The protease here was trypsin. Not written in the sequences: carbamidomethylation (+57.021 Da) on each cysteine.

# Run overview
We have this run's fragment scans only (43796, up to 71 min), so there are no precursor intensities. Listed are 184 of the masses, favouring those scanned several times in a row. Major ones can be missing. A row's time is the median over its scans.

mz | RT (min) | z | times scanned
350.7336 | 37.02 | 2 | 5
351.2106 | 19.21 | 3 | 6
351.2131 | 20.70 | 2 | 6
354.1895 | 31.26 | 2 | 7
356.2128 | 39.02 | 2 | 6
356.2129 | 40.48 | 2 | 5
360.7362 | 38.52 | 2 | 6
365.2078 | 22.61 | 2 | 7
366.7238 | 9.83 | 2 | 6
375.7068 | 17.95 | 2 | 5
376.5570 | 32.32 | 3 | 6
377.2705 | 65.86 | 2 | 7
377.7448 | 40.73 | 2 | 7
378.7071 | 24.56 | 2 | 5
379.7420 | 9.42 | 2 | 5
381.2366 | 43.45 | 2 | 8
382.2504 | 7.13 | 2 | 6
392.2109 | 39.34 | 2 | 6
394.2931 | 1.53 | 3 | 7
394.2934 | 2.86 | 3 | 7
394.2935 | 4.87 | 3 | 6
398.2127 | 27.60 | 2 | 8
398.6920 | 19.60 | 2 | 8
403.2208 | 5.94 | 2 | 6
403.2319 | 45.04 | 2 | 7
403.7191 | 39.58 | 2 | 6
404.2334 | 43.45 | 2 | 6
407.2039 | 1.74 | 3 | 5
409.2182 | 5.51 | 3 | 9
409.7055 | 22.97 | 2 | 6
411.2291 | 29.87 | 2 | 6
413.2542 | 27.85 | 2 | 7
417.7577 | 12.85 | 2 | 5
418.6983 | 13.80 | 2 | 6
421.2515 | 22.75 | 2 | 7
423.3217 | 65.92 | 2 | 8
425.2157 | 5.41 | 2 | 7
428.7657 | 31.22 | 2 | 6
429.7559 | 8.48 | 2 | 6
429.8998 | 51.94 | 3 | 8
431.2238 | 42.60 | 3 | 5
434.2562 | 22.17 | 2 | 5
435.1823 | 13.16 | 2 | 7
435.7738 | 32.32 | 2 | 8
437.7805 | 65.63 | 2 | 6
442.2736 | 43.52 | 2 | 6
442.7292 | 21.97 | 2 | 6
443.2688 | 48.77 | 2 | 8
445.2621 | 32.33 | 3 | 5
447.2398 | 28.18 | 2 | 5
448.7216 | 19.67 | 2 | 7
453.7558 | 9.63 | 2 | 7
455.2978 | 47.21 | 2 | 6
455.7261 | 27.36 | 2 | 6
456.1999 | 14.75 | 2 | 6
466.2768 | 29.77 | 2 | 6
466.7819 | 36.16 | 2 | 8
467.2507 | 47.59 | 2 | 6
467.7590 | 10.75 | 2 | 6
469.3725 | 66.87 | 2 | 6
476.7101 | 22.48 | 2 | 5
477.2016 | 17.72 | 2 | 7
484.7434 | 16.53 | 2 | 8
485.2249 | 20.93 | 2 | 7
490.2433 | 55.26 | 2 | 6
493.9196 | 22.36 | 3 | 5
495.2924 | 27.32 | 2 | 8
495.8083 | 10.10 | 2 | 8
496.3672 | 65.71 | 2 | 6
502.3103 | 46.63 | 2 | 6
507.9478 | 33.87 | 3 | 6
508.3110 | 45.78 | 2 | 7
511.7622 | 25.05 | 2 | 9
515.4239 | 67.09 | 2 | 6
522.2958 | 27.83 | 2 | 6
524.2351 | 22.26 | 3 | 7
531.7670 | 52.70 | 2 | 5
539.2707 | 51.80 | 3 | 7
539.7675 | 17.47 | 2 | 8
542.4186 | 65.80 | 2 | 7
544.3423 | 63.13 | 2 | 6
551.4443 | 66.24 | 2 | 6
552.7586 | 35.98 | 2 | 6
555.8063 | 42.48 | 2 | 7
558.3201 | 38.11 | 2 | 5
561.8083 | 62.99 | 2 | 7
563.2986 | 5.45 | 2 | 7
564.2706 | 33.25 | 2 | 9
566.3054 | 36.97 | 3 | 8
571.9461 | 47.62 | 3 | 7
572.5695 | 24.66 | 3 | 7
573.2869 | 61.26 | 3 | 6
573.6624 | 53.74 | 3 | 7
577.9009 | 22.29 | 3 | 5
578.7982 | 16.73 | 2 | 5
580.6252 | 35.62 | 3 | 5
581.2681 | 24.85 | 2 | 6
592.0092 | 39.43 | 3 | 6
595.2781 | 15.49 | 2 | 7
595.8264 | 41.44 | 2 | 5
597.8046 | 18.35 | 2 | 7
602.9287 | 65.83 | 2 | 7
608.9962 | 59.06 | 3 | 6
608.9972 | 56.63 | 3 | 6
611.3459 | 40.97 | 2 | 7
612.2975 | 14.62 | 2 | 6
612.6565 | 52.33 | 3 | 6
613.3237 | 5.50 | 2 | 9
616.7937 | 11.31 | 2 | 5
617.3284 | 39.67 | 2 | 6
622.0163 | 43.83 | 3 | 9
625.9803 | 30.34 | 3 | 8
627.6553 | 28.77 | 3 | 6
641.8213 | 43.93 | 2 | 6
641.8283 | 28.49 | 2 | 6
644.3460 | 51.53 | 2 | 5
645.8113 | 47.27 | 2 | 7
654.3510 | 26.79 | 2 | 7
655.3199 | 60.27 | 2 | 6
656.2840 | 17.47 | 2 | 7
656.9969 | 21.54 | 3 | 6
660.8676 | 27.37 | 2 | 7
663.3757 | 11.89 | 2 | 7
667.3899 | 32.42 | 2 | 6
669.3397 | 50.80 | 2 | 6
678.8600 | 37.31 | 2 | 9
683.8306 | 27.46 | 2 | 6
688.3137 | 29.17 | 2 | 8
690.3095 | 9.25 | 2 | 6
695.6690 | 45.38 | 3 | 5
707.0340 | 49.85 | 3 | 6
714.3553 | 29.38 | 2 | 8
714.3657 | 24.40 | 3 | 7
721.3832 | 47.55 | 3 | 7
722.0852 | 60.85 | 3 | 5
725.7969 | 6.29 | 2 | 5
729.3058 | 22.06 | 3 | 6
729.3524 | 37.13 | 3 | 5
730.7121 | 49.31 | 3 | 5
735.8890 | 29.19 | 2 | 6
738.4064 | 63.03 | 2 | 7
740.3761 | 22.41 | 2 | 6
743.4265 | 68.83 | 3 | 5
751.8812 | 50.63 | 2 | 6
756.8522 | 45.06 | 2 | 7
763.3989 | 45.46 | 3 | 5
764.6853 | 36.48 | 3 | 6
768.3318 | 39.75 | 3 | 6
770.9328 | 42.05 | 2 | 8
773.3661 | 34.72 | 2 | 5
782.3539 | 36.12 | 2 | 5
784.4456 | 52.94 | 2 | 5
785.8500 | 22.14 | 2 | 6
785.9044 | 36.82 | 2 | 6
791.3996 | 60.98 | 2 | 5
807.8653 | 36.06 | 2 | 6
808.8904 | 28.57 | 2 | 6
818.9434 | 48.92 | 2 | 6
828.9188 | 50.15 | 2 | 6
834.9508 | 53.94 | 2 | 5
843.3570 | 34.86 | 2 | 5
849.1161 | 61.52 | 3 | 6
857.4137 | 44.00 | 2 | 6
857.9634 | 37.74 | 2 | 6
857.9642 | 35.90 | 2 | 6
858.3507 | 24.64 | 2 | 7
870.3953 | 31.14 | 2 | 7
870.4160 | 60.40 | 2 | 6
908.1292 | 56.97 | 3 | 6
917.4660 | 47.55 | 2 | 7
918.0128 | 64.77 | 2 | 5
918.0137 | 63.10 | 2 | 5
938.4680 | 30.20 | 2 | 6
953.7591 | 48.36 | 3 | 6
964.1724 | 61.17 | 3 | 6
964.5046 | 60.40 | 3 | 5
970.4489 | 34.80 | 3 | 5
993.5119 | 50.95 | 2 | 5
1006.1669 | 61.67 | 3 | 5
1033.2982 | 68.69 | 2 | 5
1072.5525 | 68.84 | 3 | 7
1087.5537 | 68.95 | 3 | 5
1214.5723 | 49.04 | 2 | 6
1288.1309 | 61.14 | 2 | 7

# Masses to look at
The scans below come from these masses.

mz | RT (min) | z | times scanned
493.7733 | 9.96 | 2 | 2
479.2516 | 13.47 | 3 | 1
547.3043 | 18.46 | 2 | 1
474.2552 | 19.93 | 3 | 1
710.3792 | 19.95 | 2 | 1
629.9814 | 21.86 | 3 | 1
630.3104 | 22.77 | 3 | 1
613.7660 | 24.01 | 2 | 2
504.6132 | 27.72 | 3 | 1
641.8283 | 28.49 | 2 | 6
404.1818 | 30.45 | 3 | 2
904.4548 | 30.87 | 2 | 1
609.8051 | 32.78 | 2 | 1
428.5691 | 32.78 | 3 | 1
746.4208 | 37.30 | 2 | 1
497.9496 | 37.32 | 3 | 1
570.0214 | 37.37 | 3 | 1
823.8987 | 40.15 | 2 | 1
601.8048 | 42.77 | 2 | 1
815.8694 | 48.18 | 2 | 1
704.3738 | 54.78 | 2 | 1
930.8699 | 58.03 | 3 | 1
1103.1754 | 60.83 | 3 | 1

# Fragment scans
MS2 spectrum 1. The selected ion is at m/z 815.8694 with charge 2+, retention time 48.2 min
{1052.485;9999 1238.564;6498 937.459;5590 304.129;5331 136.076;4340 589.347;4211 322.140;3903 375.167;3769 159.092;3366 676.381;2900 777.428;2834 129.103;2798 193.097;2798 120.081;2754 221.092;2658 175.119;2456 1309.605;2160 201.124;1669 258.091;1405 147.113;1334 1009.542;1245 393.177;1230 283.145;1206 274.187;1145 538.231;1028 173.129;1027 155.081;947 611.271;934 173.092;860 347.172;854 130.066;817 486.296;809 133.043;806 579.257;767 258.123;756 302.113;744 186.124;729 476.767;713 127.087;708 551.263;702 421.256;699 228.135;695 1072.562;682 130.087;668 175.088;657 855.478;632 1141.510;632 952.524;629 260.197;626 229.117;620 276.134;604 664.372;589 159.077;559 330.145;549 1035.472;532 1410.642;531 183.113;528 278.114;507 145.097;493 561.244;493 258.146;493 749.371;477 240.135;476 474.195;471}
Labelled peaks: 120.08 [imm(F)], 133.04 [imm(C(cam))], 136.08 [imm(Y)], 145.10 [internal TA-CO], 155.08 [internal TA-H2O], 159.09 [imm(W)], 173.09 [internal TA], 175.12 [y1], 193.10 [a2], 221.09 [b2], 258.12 [internal AW], 274.19 [y2], 302.11 [internal WD], 304.13 [b3-H2O], 322.14 [b3], 375.17 [b4-H2O], 393.18 [b4], 421.26 [y3], 474.20 [internal TAWD], 551.26 [a5], 561.24 [b5-H2O], 579.26 [b5], 589.35 [y5], 611.27 [y10-NH3(2+)], 676.38 [y6], 777.43 [y7], 937.46 [y8], 1052.49 [y9], 1238.56 [y10], 1309.61 [y11], 1410.64 [y12]
Plausible peptides:
#1 GYTAWDCTSPAFVR (confidence 0.99)

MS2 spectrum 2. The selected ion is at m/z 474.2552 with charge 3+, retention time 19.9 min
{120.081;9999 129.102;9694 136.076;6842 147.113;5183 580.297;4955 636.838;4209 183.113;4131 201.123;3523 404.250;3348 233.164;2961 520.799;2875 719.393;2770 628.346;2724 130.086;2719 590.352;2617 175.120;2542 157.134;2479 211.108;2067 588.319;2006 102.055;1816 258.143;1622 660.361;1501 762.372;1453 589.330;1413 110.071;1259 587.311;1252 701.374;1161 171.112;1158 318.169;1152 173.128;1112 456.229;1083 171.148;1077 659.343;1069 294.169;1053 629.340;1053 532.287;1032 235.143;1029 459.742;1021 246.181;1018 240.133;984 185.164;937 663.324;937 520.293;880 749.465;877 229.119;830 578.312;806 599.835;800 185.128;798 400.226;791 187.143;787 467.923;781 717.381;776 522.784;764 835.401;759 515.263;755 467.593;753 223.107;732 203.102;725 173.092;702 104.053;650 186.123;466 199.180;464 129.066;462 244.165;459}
Labelled peaks: 102.06 [imm(E)], 104.05 [imm(M)], 120.08 [imm(F)], 129.10 [y1-H2O], 130.09 [y1-NH3], 147.11 [y1], 233.16 [a2], 258.14 [y2-H2O], 404.25 [y3], 515.26 [b4-NH3], 522.78 [y9(2+)], 532.29 [b4], 580.30 [y10(2+)], 589.33 [y5], 636.84 [y11(2+)], 660.36 [y6], 663.32 [b5]
Plausible peptides:
#1 FLDRMPAGQKEK picked at isotope +1 (confidence 0.99)

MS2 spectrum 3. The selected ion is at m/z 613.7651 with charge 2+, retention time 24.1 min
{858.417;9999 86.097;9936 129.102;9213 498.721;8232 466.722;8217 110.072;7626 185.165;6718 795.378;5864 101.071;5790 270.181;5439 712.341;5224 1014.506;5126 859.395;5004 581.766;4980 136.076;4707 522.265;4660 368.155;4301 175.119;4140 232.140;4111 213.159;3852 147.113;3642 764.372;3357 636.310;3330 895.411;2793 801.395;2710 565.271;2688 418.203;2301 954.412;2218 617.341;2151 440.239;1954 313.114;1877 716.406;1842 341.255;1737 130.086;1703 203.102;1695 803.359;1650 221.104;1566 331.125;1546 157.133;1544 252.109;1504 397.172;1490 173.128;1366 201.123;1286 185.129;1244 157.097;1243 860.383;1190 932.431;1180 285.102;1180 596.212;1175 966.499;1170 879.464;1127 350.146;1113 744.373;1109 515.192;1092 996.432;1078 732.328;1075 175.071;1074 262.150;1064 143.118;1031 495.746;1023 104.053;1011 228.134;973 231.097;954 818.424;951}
Labelled peaks: 104.05 [imm(M)], 110.07 [imm(H)], 175.12 [y1], 203.10 [a2], 231.10 [b2], 232.14 [y2], 350.15 [b3-H2O], 368.16 [b3], 418.20 [y4], 466.72 [y8-CH4SO(2+)], 498.72 [y8(2+)], 515.19 [b4], 565.27 [y5], 581.77 [precursor-CH4SO(2+)], 712.34 [y6], 795.38 [y7-CH4SO], 932.43 [y8-CH4SO], 996.43 [y8]
Plausible peptides:
#1 TEHM(+15.99)FFGEGR (confidence 0.99)

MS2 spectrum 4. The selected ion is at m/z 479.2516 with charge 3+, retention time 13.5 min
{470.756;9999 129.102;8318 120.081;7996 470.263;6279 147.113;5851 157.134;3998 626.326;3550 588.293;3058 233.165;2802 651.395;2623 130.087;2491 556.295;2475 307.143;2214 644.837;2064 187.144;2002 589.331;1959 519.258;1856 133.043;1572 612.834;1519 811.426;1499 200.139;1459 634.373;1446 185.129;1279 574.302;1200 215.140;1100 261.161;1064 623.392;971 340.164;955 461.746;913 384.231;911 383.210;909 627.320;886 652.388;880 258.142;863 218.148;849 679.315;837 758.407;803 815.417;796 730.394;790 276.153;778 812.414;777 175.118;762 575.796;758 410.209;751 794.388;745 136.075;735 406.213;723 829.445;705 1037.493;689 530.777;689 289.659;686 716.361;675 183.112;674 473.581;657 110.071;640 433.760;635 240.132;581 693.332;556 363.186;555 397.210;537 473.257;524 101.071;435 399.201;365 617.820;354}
Labelled peaks: 101.07 [imm(Q)], 120.08 [imm(F)], 129.10 [y1-H2O], 130.09 [y1-NH3], 147.11 [y1], 233.17 [a2], 258.14 [y2-H2O], 261.16 [b2], 276.15 [y2], 340.16 [b5(2+)], 473.58 [precursor-NH3(3+)], 530.78 [y9(2+)], 556.30 [y10-CH4SO(2+)], 588.29 [y10(2+)], 589.33 [y5], 612.83 [y11-CH4SO(2+)], 644.84 [y11(2+)], 679.32 [b5]
Plausible peptides:
#1 FLDRM(+15.99)PAGQKEK (confidence 0.99)
Another precursor seems to contribute: QVRPGLCK, charge 2, m/z 479.27; its peaks: 307.14 [y2], 384.23 [b3], 574.30 [y5], 651.40 [b6], 811.43 [b7]

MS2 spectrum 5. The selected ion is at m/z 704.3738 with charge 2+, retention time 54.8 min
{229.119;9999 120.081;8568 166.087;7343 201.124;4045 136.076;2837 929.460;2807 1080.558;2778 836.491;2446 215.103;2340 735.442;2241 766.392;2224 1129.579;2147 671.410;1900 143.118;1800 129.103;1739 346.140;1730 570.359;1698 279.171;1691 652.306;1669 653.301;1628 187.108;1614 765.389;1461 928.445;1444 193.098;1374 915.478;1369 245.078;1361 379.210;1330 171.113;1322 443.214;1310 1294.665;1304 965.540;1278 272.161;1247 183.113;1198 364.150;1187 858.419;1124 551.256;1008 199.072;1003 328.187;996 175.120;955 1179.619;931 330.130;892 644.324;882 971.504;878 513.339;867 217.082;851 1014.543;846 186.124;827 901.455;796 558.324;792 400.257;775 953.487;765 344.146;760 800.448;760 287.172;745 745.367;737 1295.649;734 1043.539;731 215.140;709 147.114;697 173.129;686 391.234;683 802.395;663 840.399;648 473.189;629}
Labelled peaks: 120.08 [imm(F)], 143.12 [internal GL-CO], 166.09 [y1], 171.11 [internal GL], 186.12 [internal GK], 187.11 [internal DV-CO], 201.12 [a2], 215.10 [internal DV], 215.14 [internal IT], 217.08 [internal DE-CO], 229.12 [b2], 245.08 [internal DE], 272.16 [internal ITG], 279.17 [y2], 287.17 [internal TGK], 328.19 [b3], 330.13 [internal DVD], 344.15 [internal VDE], 400.26 [internal TGKI], 443.21 [b4], 735.44 [y7], 836.49 [y8], 858.42 [b8], 953.49 [b9-H2O], 965.54 [y9], 971.50 [b9], 1080.56 [y10], 1129.58 [b11], 1179.62 [y11], 1294.67 [y12]
Plausible peptides:
#1 IDVDETGKITGLF (confidence 0.99)

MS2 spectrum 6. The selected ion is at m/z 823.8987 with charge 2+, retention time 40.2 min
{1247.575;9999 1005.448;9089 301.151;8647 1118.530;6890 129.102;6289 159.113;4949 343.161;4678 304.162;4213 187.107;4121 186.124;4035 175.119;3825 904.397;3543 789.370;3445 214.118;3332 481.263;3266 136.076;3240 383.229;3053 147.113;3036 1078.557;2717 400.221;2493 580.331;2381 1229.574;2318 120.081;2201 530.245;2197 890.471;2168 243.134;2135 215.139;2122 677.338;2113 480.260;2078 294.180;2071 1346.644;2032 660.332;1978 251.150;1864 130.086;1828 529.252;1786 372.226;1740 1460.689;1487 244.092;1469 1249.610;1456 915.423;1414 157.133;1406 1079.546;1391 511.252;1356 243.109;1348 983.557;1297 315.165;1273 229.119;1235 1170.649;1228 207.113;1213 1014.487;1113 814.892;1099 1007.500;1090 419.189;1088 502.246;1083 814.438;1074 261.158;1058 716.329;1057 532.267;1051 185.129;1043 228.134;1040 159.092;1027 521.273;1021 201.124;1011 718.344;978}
Labelled peaks: 159.11 [a2], 175.12 [y1], 186.12 [internal VN-CO], 187.11 [b2], 201.12 [internal VE-CO], 214.12 [internal VN], 215.14 [internal LT], 229.12 [internal VE], 243.13 [internal EL], 301.15 [b3], 304.16 [y2], 343.16 [internal NVE], 372.23 [a4], 400.22 [b4], 419.19 [y3], 511.25 [b5-H2O], 532.27 [y4], 660.33 [y5], 789.37 [y6], 814.89 [precursor-H2O(2+)], 904.40 [y7], 1005.45 [y8], 1118.53 [y9], 1229.57 [y10-H2O], 1247.58 [y10], 1346.64 [y11], 1460.69 [y12]
Plausible peptides:
#1 SVNVELTDEQLDER (confidence 0.99)

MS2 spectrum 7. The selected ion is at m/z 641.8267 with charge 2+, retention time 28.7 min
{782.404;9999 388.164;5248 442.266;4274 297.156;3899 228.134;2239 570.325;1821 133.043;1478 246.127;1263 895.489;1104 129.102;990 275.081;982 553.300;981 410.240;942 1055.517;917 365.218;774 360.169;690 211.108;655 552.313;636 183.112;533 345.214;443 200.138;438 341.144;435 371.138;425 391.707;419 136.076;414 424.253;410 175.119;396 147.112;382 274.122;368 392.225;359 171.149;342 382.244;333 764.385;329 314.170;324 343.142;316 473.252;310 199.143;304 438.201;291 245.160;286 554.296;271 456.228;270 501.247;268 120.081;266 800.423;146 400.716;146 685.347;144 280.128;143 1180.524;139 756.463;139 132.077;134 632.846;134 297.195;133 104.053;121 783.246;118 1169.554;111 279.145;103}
Labelled peaks: 129.10 [y1-H2O], 133.04 [imm(C(cam))], 147.11 [y1], 200.14 [a2], 211.11 [b2-NH3], 228.13 [b2], 246.13 [internal CI-CO], 274.12 [internal CI], 275.08 [internal NC], 341.14 [internal PDQ], 345.21 [y3], 360.17 [a3], 371.14 [b3-NH3], 388.16 [b3], 391.71 [y7(2+)], 424.25 [y4-H2O], 438.20 [internal PDQP], 442.27 [y4], 473.25 [a4], 501.25 [b4], 552.31 [y5-H2O], 553.30 [y5-NH3], 570.33 [y5], 685.35 [y6], 782.40 [y7], 895.49 [y8], 1055.52 [y9], 1169.55 [y10]
Plausible peptides:
#1 INCIPDQPPTK (confidence 0.99)

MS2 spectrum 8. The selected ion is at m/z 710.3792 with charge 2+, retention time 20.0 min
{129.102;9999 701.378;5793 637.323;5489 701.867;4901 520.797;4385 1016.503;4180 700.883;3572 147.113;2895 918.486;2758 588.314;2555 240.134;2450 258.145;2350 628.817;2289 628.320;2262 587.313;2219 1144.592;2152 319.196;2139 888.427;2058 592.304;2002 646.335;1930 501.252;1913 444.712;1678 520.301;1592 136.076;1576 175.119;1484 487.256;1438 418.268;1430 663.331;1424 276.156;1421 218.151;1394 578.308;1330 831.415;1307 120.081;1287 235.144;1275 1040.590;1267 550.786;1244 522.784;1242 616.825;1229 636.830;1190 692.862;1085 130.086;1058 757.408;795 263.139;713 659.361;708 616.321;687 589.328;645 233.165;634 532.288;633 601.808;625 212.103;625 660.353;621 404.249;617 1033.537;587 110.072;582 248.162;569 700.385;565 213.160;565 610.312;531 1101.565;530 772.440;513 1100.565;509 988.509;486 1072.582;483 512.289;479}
Relative to scan 4, the neutral mass is about 15.99 Da lighter. Shared peaks include that scan's y1, y2 and y5. Moved by the same mass, divided by the ion's charge: scan 4's b5 to 663.33, y9(2+) to 522.78, y11(2+) to 636.83.
Labelled peaks: 120.08 [imm(F)], 129.10 [y1-H2O], 130.09 [y1-NH3], 147.11 [y1], 233.17 [a2], 258.15 [y2-H2O], 276.16 [y2], 404.25 [y3], 522.78 [y9(2+)], 532.29 [b4], 589.33 [y5], 628.32 [b11-H2O(2+)], 628.82 [b11-NH3(2+)], 636.83 [y11(2+)], 637.32 [b11(2+)], 663.33 [b5], 701.38 [precursor-H2O(2+)], 701.87 [precursor-NH3(2+)], 757.41 [y7], 831.42 [b7], 888.43 [b8], 988.51 [a9], 1016.50 [b9], 1144.59 [b10]
Plausible peptides:
#1 FLDRMPAGQKEK (confidence 0.90)

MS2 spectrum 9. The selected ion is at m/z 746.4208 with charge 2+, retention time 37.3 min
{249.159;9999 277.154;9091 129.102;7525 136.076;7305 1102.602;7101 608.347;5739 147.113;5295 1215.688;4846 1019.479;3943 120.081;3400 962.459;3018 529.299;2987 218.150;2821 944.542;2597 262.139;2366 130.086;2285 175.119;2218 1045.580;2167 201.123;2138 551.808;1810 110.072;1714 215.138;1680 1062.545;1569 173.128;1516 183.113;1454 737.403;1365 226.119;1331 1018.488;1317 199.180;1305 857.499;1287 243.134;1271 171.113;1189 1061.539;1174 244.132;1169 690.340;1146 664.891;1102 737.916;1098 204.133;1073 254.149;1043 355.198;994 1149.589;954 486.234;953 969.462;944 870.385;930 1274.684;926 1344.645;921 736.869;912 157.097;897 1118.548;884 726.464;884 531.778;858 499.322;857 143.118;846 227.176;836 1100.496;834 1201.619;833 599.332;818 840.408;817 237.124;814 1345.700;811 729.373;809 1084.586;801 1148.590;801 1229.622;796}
Labelled peaks: 129.10 [y1-H2O], 130.09 [y1-NH3], 136.08 [imm(Y)], 143.12 [internal LG-CO], 147.11 [y1], 171.11 [internal LG], 199.18 [internal LL-CO], 201.12 [y2-NH3], 218.15 [y2], 227.18 [internal LL], 249.16 [a2], 277.15 [b2], 499.32 [y5], 551.81 [y11(2+)], 608.35 [y12(2+)], 664.89 [y13(2+)], 726.46 [y7], 737.92 [precursor-NH3(2+)], 857.50 [y8], 944.54 [y9], 1045.58 [y10], 1084.59 [y11-H2O], 1102.60 [y11], 1215.69 [y12], 1274.68 [b12]
Plausible peptides:
#1 YLLGTSMARPAIAK (confidence 0.99)

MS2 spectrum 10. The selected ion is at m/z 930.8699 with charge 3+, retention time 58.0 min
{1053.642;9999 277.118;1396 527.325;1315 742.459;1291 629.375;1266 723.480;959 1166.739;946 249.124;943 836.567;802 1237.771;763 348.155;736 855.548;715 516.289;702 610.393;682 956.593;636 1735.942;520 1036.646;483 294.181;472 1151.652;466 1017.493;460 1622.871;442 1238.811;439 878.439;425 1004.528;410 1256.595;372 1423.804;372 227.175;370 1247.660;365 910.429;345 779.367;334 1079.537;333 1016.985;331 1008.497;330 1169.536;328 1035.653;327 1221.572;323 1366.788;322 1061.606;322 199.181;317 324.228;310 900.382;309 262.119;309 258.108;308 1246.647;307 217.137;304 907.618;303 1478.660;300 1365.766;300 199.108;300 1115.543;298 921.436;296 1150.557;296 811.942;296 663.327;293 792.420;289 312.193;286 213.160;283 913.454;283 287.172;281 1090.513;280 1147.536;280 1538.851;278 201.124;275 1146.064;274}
Labelled peaks: 199.11 [internal PT], 199.18 [internal LL-CO], 227.18 [internal LL], 258.11 [internal GEA], 287.17 [b3], 294.18 [internal LPT-H2O], 312.19 [internal LPT], 324.23 [internal PLL], 516.29 [y4], 527.33 [y9(2+)], 610.39 [b6], 629.38 [y5], 723.48 [b7], 742.46 [y6], 811.94 [b16(2+)], 836.57 [b8], 855.55 [y7], 956.59 [y8], 1036.65 [b10], 1053.64 [y9], 1151.65 [b11], 1166.74 [y10], 1237.77 [y11], 1365.77 [b13], 1366.79 [y12], 1423.80 [y13], 1538.85 [y14], 1622.87 [b16], 1735.94 [b17]
Plausible peptides:
#1 TGKPLLIIAEDVDGEALPTLILNNIR picked at isotope +2 (confidence 0.99)

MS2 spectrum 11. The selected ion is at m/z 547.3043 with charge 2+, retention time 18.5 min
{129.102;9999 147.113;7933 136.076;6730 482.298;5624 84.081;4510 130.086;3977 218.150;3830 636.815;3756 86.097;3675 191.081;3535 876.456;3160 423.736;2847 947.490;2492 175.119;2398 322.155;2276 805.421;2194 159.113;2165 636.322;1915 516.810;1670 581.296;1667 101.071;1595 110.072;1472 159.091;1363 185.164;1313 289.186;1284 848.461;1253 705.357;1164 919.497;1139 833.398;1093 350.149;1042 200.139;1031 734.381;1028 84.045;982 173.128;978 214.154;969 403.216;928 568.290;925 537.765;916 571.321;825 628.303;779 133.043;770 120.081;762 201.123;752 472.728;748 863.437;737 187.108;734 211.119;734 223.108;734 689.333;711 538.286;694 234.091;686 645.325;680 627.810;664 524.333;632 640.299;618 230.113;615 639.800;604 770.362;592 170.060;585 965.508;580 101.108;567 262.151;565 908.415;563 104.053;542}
Labelled peaks: 84.05 [imm(E-H2O)], 84.08 [imm(K-NH3)], 86.10 [imm(L/I)], 101.11 [imm(K)], 129.10 [y1-H2O], 130.09 [y1-NH3], 136.08 [imm(Y)], 147.11 [y1], 200.14 [y2-H2O], 201.12 [y2-NH3], 211.12 [b2-NH3], 218.15 [y2], 262.15 [y5(2+)], 289.19 [y3], 403.22 [b7(2+)], 571.32 [b5], 734.38 [b6], 805.42 [b7], 848.46 [y8-H2O], 876.46 [b8], 919.50 [a9], 947.49 [b9]
Plausible peptides:
#1 ARLTEYAAAK (confidence 0.99)

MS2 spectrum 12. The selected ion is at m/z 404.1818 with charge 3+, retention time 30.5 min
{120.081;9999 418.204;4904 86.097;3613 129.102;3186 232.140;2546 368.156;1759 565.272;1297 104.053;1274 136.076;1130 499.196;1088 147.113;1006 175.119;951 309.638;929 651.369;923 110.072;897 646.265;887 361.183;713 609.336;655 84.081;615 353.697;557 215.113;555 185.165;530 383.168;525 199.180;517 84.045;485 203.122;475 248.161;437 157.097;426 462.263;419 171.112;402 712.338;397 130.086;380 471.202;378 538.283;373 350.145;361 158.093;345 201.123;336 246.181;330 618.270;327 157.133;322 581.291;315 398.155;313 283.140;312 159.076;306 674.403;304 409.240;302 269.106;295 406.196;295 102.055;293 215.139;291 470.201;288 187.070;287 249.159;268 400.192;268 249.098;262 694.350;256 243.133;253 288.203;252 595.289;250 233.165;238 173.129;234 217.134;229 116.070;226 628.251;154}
Compared with scan 3, this peptide measures about 15.99 Da lighter. Recurring here: that scan's b3, y1, y2, y4, y5 and y6. Shifted by that mass: that scan's b4 to 499.20.
Labelled peaks: 84.05 [imm(E-H2O)], 102.06 [imm(E)], 104.05 [imm(M)], 110.07 [imm(H)], 120.08 [imm(F)], 158.09 [y1-NH3], 159.08 [internal GE-CO], 175.12 [y1], 187.07 [internal GE], 215.11 [y2-NH3], 232.14 [y2], 269.11 [internal HM], 283.14 [y5(2+)], 350.15 [b3-H2O], 361.18 [y3], 368.16 [b3], 400.19 [y4-H2O], 418.20 [y4], 471.20 [a4], 499.20 [b4], 565.27 [y5], 618.27 [a5], 628.25 [b5-H2O], 646.27 [b5], 712.34 [y6]
Plausible peptides:
#1 TEHMFFGEGR (confidence 0.99)

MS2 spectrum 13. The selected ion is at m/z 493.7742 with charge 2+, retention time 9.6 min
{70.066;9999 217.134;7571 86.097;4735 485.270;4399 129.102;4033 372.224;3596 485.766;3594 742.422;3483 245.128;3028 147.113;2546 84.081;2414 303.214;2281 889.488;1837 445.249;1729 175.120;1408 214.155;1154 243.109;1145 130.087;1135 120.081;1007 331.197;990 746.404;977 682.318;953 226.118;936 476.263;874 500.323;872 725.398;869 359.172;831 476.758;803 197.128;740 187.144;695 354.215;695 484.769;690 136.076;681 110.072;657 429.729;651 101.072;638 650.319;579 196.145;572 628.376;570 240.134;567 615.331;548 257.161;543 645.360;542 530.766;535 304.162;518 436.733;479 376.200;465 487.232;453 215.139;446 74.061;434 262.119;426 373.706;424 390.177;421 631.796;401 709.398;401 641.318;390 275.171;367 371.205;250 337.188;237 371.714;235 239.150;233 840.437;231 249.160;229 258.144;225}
Labelled peaks: 70.07 [imm(P)], 84.08 [imm(K-NH3)], 101.07 [imm(Q)], 120.08 [imm(F)], 129.10 [y1-H2O], 130.09 [y1-NH3], 147.11 [y1], 217.13 [a2], 226.12 [internal PQ], 243.11 [internal NQ], 245.13 [b2], 257.16 [y2-H2O], 258.14 [y2-NH3], 262.12 [internal FN], 275.17 [y2], 354.22 [y3-H2O], 359.17 [b3], 371.21 [internal NQK], 371.71 [y6(2+)], 372.22 [y3], 390.18 [internal FNQ], 436.73 [y7-NH3(2+)], 445.25 [y7(2+)], 484.77 [precursor-H2O(2+)], 487.23 [b4], 500.32 [y4], 615.33 [b5], 628.38 [y5], 725.40 [y6-NH3], 742.42 [y6], 840.44 [b7], 889.49 [y7]
Plausible peptides:
#1 PFNQKPQK (confidence 0.99)

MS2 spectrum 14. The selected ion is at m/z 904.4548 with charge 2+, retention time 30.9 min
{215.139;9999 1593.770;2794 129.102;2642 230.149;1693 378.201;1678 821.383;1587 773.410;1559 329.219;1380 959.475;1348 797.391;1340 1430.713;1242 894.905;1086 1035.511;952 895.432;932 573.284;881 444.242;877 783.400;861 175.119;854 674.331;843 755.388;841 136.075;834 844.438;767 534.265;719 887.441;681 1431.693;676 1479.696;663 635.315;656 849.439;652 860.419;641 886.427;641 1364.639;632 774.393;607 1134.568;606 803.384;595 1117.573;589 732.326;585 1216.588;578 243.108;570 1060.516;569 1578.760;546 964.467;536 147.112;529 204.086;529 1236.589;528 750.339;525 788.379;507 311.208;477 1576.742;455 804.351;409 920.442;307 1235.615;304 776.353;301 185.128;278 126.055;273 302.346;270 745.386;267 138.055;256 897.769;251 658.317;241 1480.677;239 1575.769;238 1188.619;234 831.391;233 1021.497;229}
Labelled peaks: 136.08 [imm(Y)], 215.14 [y2], 230.15 [b2], 243.11 [internal NGA], 311.21 [b3-H2O], 329.22 [b3], 378.20 [y3], 444.24 [b4], 573.28 [b5], 674.33 [b6], 755.39 [b7-H2O], 773.41 [b7], 788.38 [b15-H2O(2+)], 797.39 [b15(2+)], 844.44 [b8], 849.44 [y8], 959.48 [b9], 964.47 [y9], 1035.51 [y10], 1060.52 [b10], 1134.57 [y11], 1188.62 [b11], 1235.62 [y12], 1430.71 [b14], 1479.70 [y14], 1575.77 [b15-H2O], 1576.74 [b15-NH3], 1578.76 [y15], 1593.77 [b15]
Plausible peptides:
#1 TKVDETVADTKNGAYPV (confidence 0.99)

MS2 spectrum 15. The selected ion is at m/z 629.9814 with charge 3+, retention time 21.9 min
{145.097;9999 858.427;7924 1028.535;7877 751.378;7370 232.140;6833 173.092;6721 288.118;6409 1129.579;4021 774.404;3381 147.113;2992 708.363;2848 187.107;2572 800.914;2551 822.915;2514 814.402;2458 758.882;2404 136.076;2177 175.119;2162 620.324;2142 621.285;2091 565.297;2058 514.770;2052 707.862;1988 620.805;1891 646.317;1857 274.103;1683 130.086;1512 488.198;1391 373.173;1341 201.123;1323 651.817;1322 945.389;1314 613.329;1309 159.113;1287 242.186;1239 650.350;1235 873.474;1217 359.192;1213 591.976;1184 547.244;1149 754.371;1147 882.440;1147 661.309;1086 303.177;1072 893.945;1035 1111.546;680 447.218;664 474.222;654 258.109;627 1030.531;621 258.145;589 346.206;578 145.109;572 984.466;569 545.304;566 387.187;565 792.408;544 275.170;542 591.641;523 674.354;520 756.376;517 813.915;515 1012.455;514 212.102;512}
Labelled peaks: 130.09 [y1-NH3], 145.10 [a2], 147.11 [y1], 159.11 [internal VS-CO], 173.09 [b2], 187.11 [internal VS], 201.12 [internal VT], 258.11 [internal EQ], 258.15 [y2-NH3], 274.10 [internal SDA], 275.17 [y2], 288.12 [b3], 346.21 [y3], 359.19 [a4], 373.17 [internal ADVS], 387.19 [b4], 474.22 [b5], 514.77 [y9(2+)], 545.30 [y5], 565.30 [y10(2+)], 650.35 [y12(2+)], 674.35 [y6], 707.86 [y13(2+)], 708.36 [y13(2+)+i], 751.38 [y14(2+)], 792.41 [y15-NH3(2+)], 800.91 [y15(2+)], 858.43 [y16(2+)], 893.95 [y17(2+)], 1028.54 [y9], 1129.58 [y10]
Plausible peptides:
#1 TADVSDAVTPEKEQAAQK (confidence 0.99)

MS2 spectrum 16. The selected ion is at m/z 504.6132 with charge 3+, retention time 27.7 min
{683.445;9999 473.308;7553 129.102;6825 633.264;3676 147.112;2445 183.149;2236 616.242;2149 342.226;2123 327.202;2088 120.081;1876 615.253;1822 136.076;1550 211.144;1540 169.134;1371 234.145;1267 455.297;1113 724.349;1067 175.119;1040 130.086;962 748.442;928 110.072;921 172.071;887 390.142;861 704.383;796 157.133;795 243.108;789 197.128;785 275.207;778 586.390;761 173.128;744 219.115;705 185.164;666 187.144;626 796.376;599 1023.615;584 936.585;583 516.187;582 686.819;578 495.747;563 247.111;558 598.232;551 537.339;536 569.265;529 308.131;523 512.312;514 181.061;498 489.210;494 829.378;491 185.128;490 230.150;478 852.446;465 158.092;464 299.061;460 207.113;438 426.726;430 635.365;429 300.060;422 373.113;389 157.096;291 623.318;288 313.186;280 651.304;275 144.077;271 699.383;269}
Labelled peaks: 129.10 [y1-H2O], 130.09 [y1-NH3], 144.08 [a2], 147.11 [y1], 169.13 [internal PV-CO], 172.07 [b2], 183.15 [internal PL-CO], 197.13 [internal PV], 211.14 [internal PL], 219.12 [internal M(+15.99)V-CO], 230.15 [internal TK], 243.11 [b3], 247.11 [internal M(+15.99)V], 275.21 [y2], 327.20 [internal PTK], 342.23 [y6(2+)], 373.11 [b4-NH3], 390.14 [b4], 455.30 [y4-H2O], 473.31 [y4], 489.21 [b5], 512.31 [y10(2+)], 537.34 [internal PLPTK], 569.27 [b7-CH4SO], 586.39 [y5], 615.25 [b7-H2O], 616.24 [b7-NH3], 633.26 [b7], 635.37 [y12(2+)], 683.45 [y6], 829.38 [b9], 936.59 [y9], 1023.62 [y10]
Plausible peptides:
#1 NGAM(+15.99)VSGPVPLPTKK (confidence 0.99)

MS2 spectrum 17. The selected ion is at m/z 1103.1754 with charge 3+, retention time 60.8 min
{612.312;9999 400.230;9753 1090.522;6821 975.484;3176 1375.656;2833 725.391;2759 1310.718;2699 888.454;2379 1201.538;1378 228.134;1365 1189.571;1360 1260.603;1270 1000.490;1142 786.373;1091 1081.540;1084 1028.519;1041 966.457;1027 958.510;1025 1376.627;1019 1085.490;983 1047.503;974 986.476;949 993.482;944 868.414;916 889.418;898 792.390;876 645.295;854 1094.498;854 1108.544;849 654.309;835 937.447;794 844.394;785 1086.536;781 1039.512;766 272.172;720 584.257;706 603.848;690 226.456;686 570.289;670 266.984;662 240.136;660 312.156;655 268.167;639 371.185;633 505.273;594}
Labelled peaks: 400.23 [y3], 612.31 [y5], 725.39 [y6], 888.45 [y7], 975.48 [y8], 1090.52 [y9], 1189.57 [y10], 1201.54 [b22-H2O(2+)], 1260.60 [y11], 1375.66 [y12]
Plausible peptides:
#1 ALEDPSSEWGDKIMELMDAVDSYIPDPQR (confidence 0.85)
#2 something else (confidence 0.15)

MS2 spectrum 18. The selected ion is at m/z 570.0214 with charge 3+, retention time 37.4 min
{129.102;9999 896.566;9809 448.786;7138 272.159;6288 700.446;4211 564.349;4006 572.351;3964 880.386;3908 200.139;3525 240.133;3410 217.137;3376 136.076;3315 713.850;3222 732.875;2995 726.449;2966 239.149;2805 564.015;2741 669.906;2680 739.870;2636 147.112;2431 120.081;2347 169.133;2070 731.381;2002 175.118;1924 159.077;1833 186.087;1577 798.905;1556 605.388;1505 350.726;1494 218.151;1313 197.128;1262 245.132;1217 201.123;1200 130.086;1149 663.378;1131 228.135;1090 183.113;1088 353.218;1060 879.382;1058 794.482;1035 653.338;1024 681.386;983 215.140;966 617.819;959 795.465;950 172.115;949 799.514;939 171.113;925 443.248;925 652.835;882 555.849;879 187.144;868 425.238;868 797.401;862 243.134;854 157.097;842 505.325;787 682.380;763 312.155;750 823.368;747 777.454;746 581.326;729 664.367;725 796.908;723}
Labelled peaks: 120.08 [b2-H2O(2+)], 169.13 [internal PV-CO], 175.12 [y1], 183.11 [internal VT-H2O], 187.14 [internal TI-CO], 197.13 [internal PV], 200.14 [internal NI-CO], 201.12 [internal VT], 215.14 [internal TI], 228.14 [internal NI], 239.15 [b2-H2O], 240.13 [b2-NH3], 243.13 [internal IE], 350.73 [y6(2+)], 353.22 [b3-NH3], 443.25 [internal IEVT], 448.79 [y8(2+)], 505.33 [y9(2+)], 555.85 [y10(2+)], 564.02 [precursor-H2O(3+)], 564.35 [precursor-NH3(3+)], 572.35 [y5], 581.33 [b5-NH3], 605.39 [y11(2+)], 669.91 [y12(2+)], 681.39 [b6-H2O], 682.38 [b6-NH3], 700.45 [y6], 726.45 [y13(2+)], 794.48 [b7-H2O], 795.47 [b7-NH3], 799.51 [y7], 896.57 [y8]
Plausible peptides:
#1 QKIEVTIPVKGNIIR (confidence 0.99)

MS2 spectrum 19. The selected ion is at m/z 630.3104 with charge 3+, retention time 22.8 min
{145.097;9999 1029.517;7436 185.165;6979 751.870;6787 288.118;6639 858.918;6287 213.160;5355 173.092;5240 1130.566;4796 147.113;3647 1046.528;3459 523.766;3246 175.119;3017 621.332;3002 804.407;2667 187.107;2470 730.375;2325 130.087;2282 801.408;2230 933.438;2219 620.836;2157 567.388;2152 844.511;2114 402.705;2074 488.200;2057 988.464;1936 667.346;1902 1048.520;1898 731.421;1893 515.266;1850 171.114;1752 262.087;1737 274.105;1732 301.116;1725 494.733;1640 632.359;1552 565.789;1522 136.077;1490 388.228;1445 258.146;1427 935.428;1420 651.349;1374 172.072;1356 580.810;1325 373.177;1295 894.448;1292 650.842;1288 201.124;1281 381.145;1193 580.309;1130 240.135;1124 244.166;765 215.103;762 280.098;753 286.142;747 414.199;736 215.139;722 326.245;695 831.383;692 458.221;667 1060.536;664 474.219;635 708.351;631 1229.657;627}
Compared with scan 15, the neutral mass is about 0.99 Da heavier. Recurring here: that scan's b2, b3, b5 and y1. Shifted by that mass, divided by the ion's charge: that scan's y9 to 1029.52, y9(2+) to 515.27, y10 to 1130.57, y10(2+) to 565.79, y12(2+) to 650.84.
Labelled peaks: 130.09 [y1-NH3], 145.10 [a2], 147.11 [y1], 171.11 [internal AV], 173.09 [b2], 187.11 [internal VS], 201.12 [internal VT], 215.10 [internal DV], 258.15 [y2-H2O], 274.11 [internal SDA], 286.14 [internal ADV], 288.12 [b3], 458.22 [y8-NH3(2+)], 474.22 [b5], 515.27 [y9(2+)], 565.79 [y10(2+)], 650.84 [y12(2+)], 651.35 [y12(2+)+i], 708.35 [y13(2+)], 751.87 [y14(2+)], 801.41 [y15(2+)], 858.92 [y16(2+)], 894.45 [y17(2+)], 1029.52 [y9], 1130.57 [y10]
Plausible peptides:
#1 TADVSDAVTPEKEQAAQ(+0.98)K (confidence 0.55)
#2 TADVSDAVTPEKEQ(+0.98)AAQK (confidence 0.40)
Too few site-determining ions to place the modification firmly.

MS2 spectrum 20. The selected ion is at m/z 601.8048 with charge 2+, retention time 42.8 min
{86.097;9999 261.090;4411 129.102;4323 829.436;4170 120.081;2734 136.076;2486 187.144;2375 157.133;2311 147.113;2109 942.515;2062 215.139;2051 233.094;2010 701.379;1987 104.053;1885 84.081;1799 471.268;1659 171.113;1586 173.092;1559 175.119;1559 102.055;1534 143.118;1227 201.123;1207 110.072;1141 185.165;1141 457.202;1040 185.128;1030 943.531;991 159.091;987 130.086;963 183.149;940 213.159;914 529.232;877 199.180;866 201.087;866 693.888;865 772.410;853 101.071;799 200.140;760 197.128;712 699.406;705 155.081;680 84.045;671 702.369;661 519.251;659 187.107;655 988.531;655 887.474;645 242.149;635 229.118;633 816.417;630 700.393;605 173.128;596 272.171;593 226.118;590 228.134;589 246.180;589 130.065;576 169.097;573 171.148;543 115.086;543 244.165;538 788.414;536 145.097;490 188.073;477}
Labelled peaks: 84.05 [imm(E-H2O)], 86.10 [imm(L/I)], 102.06 [imm(E)], 104.05 [imm(M)], 175.12 [y1], 228.13 [internal GAV], 233.09 [a2], 242.15 [internal IGA], 261.09 [b2], 272.17 [y2], 471.27 [y5], 701.38 [y7], 772.41 [y8], 829.44 [y9], 942.52 [y10]
Plausible peptides:
#1 MEIGAVMGAAPR (confidence 0.99)

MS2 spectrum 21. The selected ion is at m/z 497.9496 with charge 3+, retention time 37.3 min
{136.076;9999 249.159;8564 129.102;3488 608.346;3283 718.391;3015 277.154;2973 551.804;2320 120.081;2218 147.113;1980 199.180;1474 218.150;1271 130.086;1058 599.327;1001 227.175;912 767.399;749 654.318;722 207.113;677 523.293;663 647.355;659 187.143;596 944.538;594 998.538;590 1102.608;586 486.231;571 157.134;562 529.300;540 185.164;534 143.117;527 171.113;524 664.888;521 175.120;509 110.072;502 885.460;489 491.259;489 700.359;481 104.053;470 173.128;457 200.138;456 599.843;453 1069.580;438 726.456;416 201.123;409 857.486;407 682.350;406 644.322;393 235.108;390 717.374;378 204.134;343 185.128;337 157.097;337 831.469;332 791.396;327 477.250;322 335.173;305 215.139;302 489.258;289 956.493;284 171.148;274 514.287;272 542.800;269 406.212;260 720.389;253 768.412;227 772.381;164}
The same neutral mass as scan 9, at another charge and at about the same time. Shared peaks include that scan's y1, y2, y7, y9, y11, y11(2+), y12(2+) and y13(2+).
Labelled peaks: 104.05 [imm(M)], 129.10 [y1-H2O], 130.09 [y1-NH3], 136.08 [imm(Y)], 143.12 [internal LG-CO], 147.11 [y1], 157.13 [internal AI-CO], 171.11 [internal LG], 185.13 [internal AI], 199.18 [internal LL-CO], 200.14 [y2-H2O], 201.12 [y2-NH3], 218.15 [y2], 227.18 [internal LL], 249.16 [a2], 277.15 [b2], 514.29 [y10-H2O(2+)], 523.29 [y10(2+)], 542.80 [y11-H2O(2+)], 551.80 [y11(2+)], 608.35 [y12(2+)], 664.89 [y13(2+)], 726.46 [y7], 944.54 [y9], 1102.61 [y11]
Plausible peptides:
#1 YLLGTSMARPAIAK (confidence 0.99)

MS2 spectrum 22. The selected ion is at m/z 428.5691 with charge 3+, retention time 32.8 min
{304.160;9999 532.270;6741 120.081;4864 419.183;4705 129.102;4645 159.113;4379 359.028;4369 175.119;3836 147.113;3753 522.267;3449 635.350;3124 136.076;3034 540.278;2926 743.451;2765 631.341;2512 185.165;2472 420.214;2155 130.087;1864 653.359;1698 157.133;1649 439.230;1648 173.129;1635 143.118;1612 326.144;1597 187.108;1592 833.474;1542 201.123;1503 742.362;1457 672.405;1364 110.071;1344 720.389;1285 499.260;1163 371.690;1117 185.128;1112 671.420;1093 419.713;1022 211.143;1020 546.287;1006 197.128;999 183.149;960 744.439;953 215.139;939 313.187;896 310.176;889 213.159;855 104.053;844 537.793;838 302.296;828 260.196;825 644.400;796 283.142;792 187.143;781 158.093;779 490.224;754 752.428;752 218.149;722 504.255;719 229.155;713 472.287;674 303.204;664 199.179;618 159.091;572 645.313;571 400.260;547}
Labelled peaks: 110.07 [imm(H)], 158.09 [y1-NH3], 175.12 [y1], 304.16 [y2], 326.14 [b3], 419.18 [y3], 439.23 [b4], 522.27 [b5-H2O], 532.27 [y4], 540.28 [b5], 546.29 [b10-H2O(2+)], 631.34 [y5], 635.35 [b6-H2O], 653.36 [b6], 752.43 [b7]
Plausible peptides:
#1 TSHITIVLDER (confidence 0.99)

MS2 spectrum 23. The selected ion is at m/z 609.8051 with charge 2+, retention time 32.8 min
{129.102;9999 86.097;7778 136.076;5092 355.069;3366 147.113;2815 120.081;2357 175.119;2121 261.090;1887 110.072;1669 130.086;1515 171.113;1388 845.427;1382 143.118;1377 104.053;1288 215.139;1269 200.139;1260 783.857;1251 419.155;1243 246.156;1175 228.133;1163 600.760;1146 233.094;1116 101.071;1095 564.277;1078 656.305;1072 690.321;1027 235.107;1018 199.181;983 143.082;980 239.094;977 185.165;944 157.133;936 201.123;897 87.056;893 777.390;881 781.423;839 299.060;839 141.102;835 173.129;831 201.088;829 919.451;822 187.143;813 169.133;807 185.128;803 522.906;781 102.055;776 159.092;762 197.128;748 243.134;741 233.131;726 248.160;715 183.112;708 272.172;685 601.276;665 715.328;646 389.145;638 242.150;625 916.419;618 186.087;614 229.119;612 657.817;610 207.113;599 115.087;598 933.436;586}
Against scan 20, the neutral mass is about 16.00 Da heavier. The peaks in common include scan 20's b2, y1 and y2. Moved by the same mass: that scan's y9 to 845.43.
Labelled peaks: 86.10 [imm(L/I)], 102.06 [imm(E)], 104.05 [imm(M)], 175.12 [y1], 233.09 [a2], 261.09 [b2], 272.17 [y2], 601.28 [y6-NH3], 845.43 [y9]
Plausible peptides:
#1 MEIGAVM(+15.99)GAAPR (confidence 0.90)

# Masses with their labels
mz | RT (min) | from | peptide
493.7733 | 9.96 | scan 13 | PFNQKPQK
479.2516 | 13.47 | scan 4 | FLDRM(+15.99)PAGQKEK
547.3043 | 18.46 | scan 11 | ARLTEYAAAK
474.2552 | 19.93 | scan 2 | FLDRMPAGQKEK picked at isotope +1
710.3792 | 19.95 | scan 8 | FLDRMPAGQKEK
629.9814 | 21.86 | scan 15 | TADVSDAVTPEKEQAAQK
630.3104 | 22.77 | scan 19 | TADVSDAVTPEKEQAAQ(+0.98)K (site uncertain)
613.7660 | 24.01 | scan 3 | TEHM(+15.99)FFGEGR
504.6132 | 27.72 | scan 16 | NGAM(+15.99)VSGPVPLPTKK
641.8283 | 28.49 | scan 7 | INCIPDQPPTK
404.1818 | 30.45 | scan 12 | TEHMFFGEGR
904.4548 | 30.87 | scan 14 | TKVDETVADTKNGAYPV
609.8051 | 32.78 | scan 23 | MEIGAVM(+15.99)GAAPR
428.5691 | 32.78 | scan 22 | TSHITIVLDER
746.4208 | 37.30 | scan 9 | YLLGTSMARPAIAK
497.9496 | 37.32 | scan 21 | YLLGTSMARPAIAK
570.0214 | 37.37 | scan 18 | QKIEVTIPVKGNIIR
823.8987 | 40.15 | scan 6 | SVNVELTDEQLDER
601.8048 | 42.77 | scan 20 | MEIGAVMGAAPR
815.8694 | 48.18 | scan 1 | GYTAWDCTSPAFVR
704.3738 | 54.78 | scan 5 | IDVDETGKITGLF
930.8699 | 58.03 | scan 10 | TGKPLLIIAEDVDGEALPTLILNNIR picked at isotope +2
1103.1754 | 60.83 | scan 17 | ALEDPSSEWGDKIMELMDAVDSYIPDPQR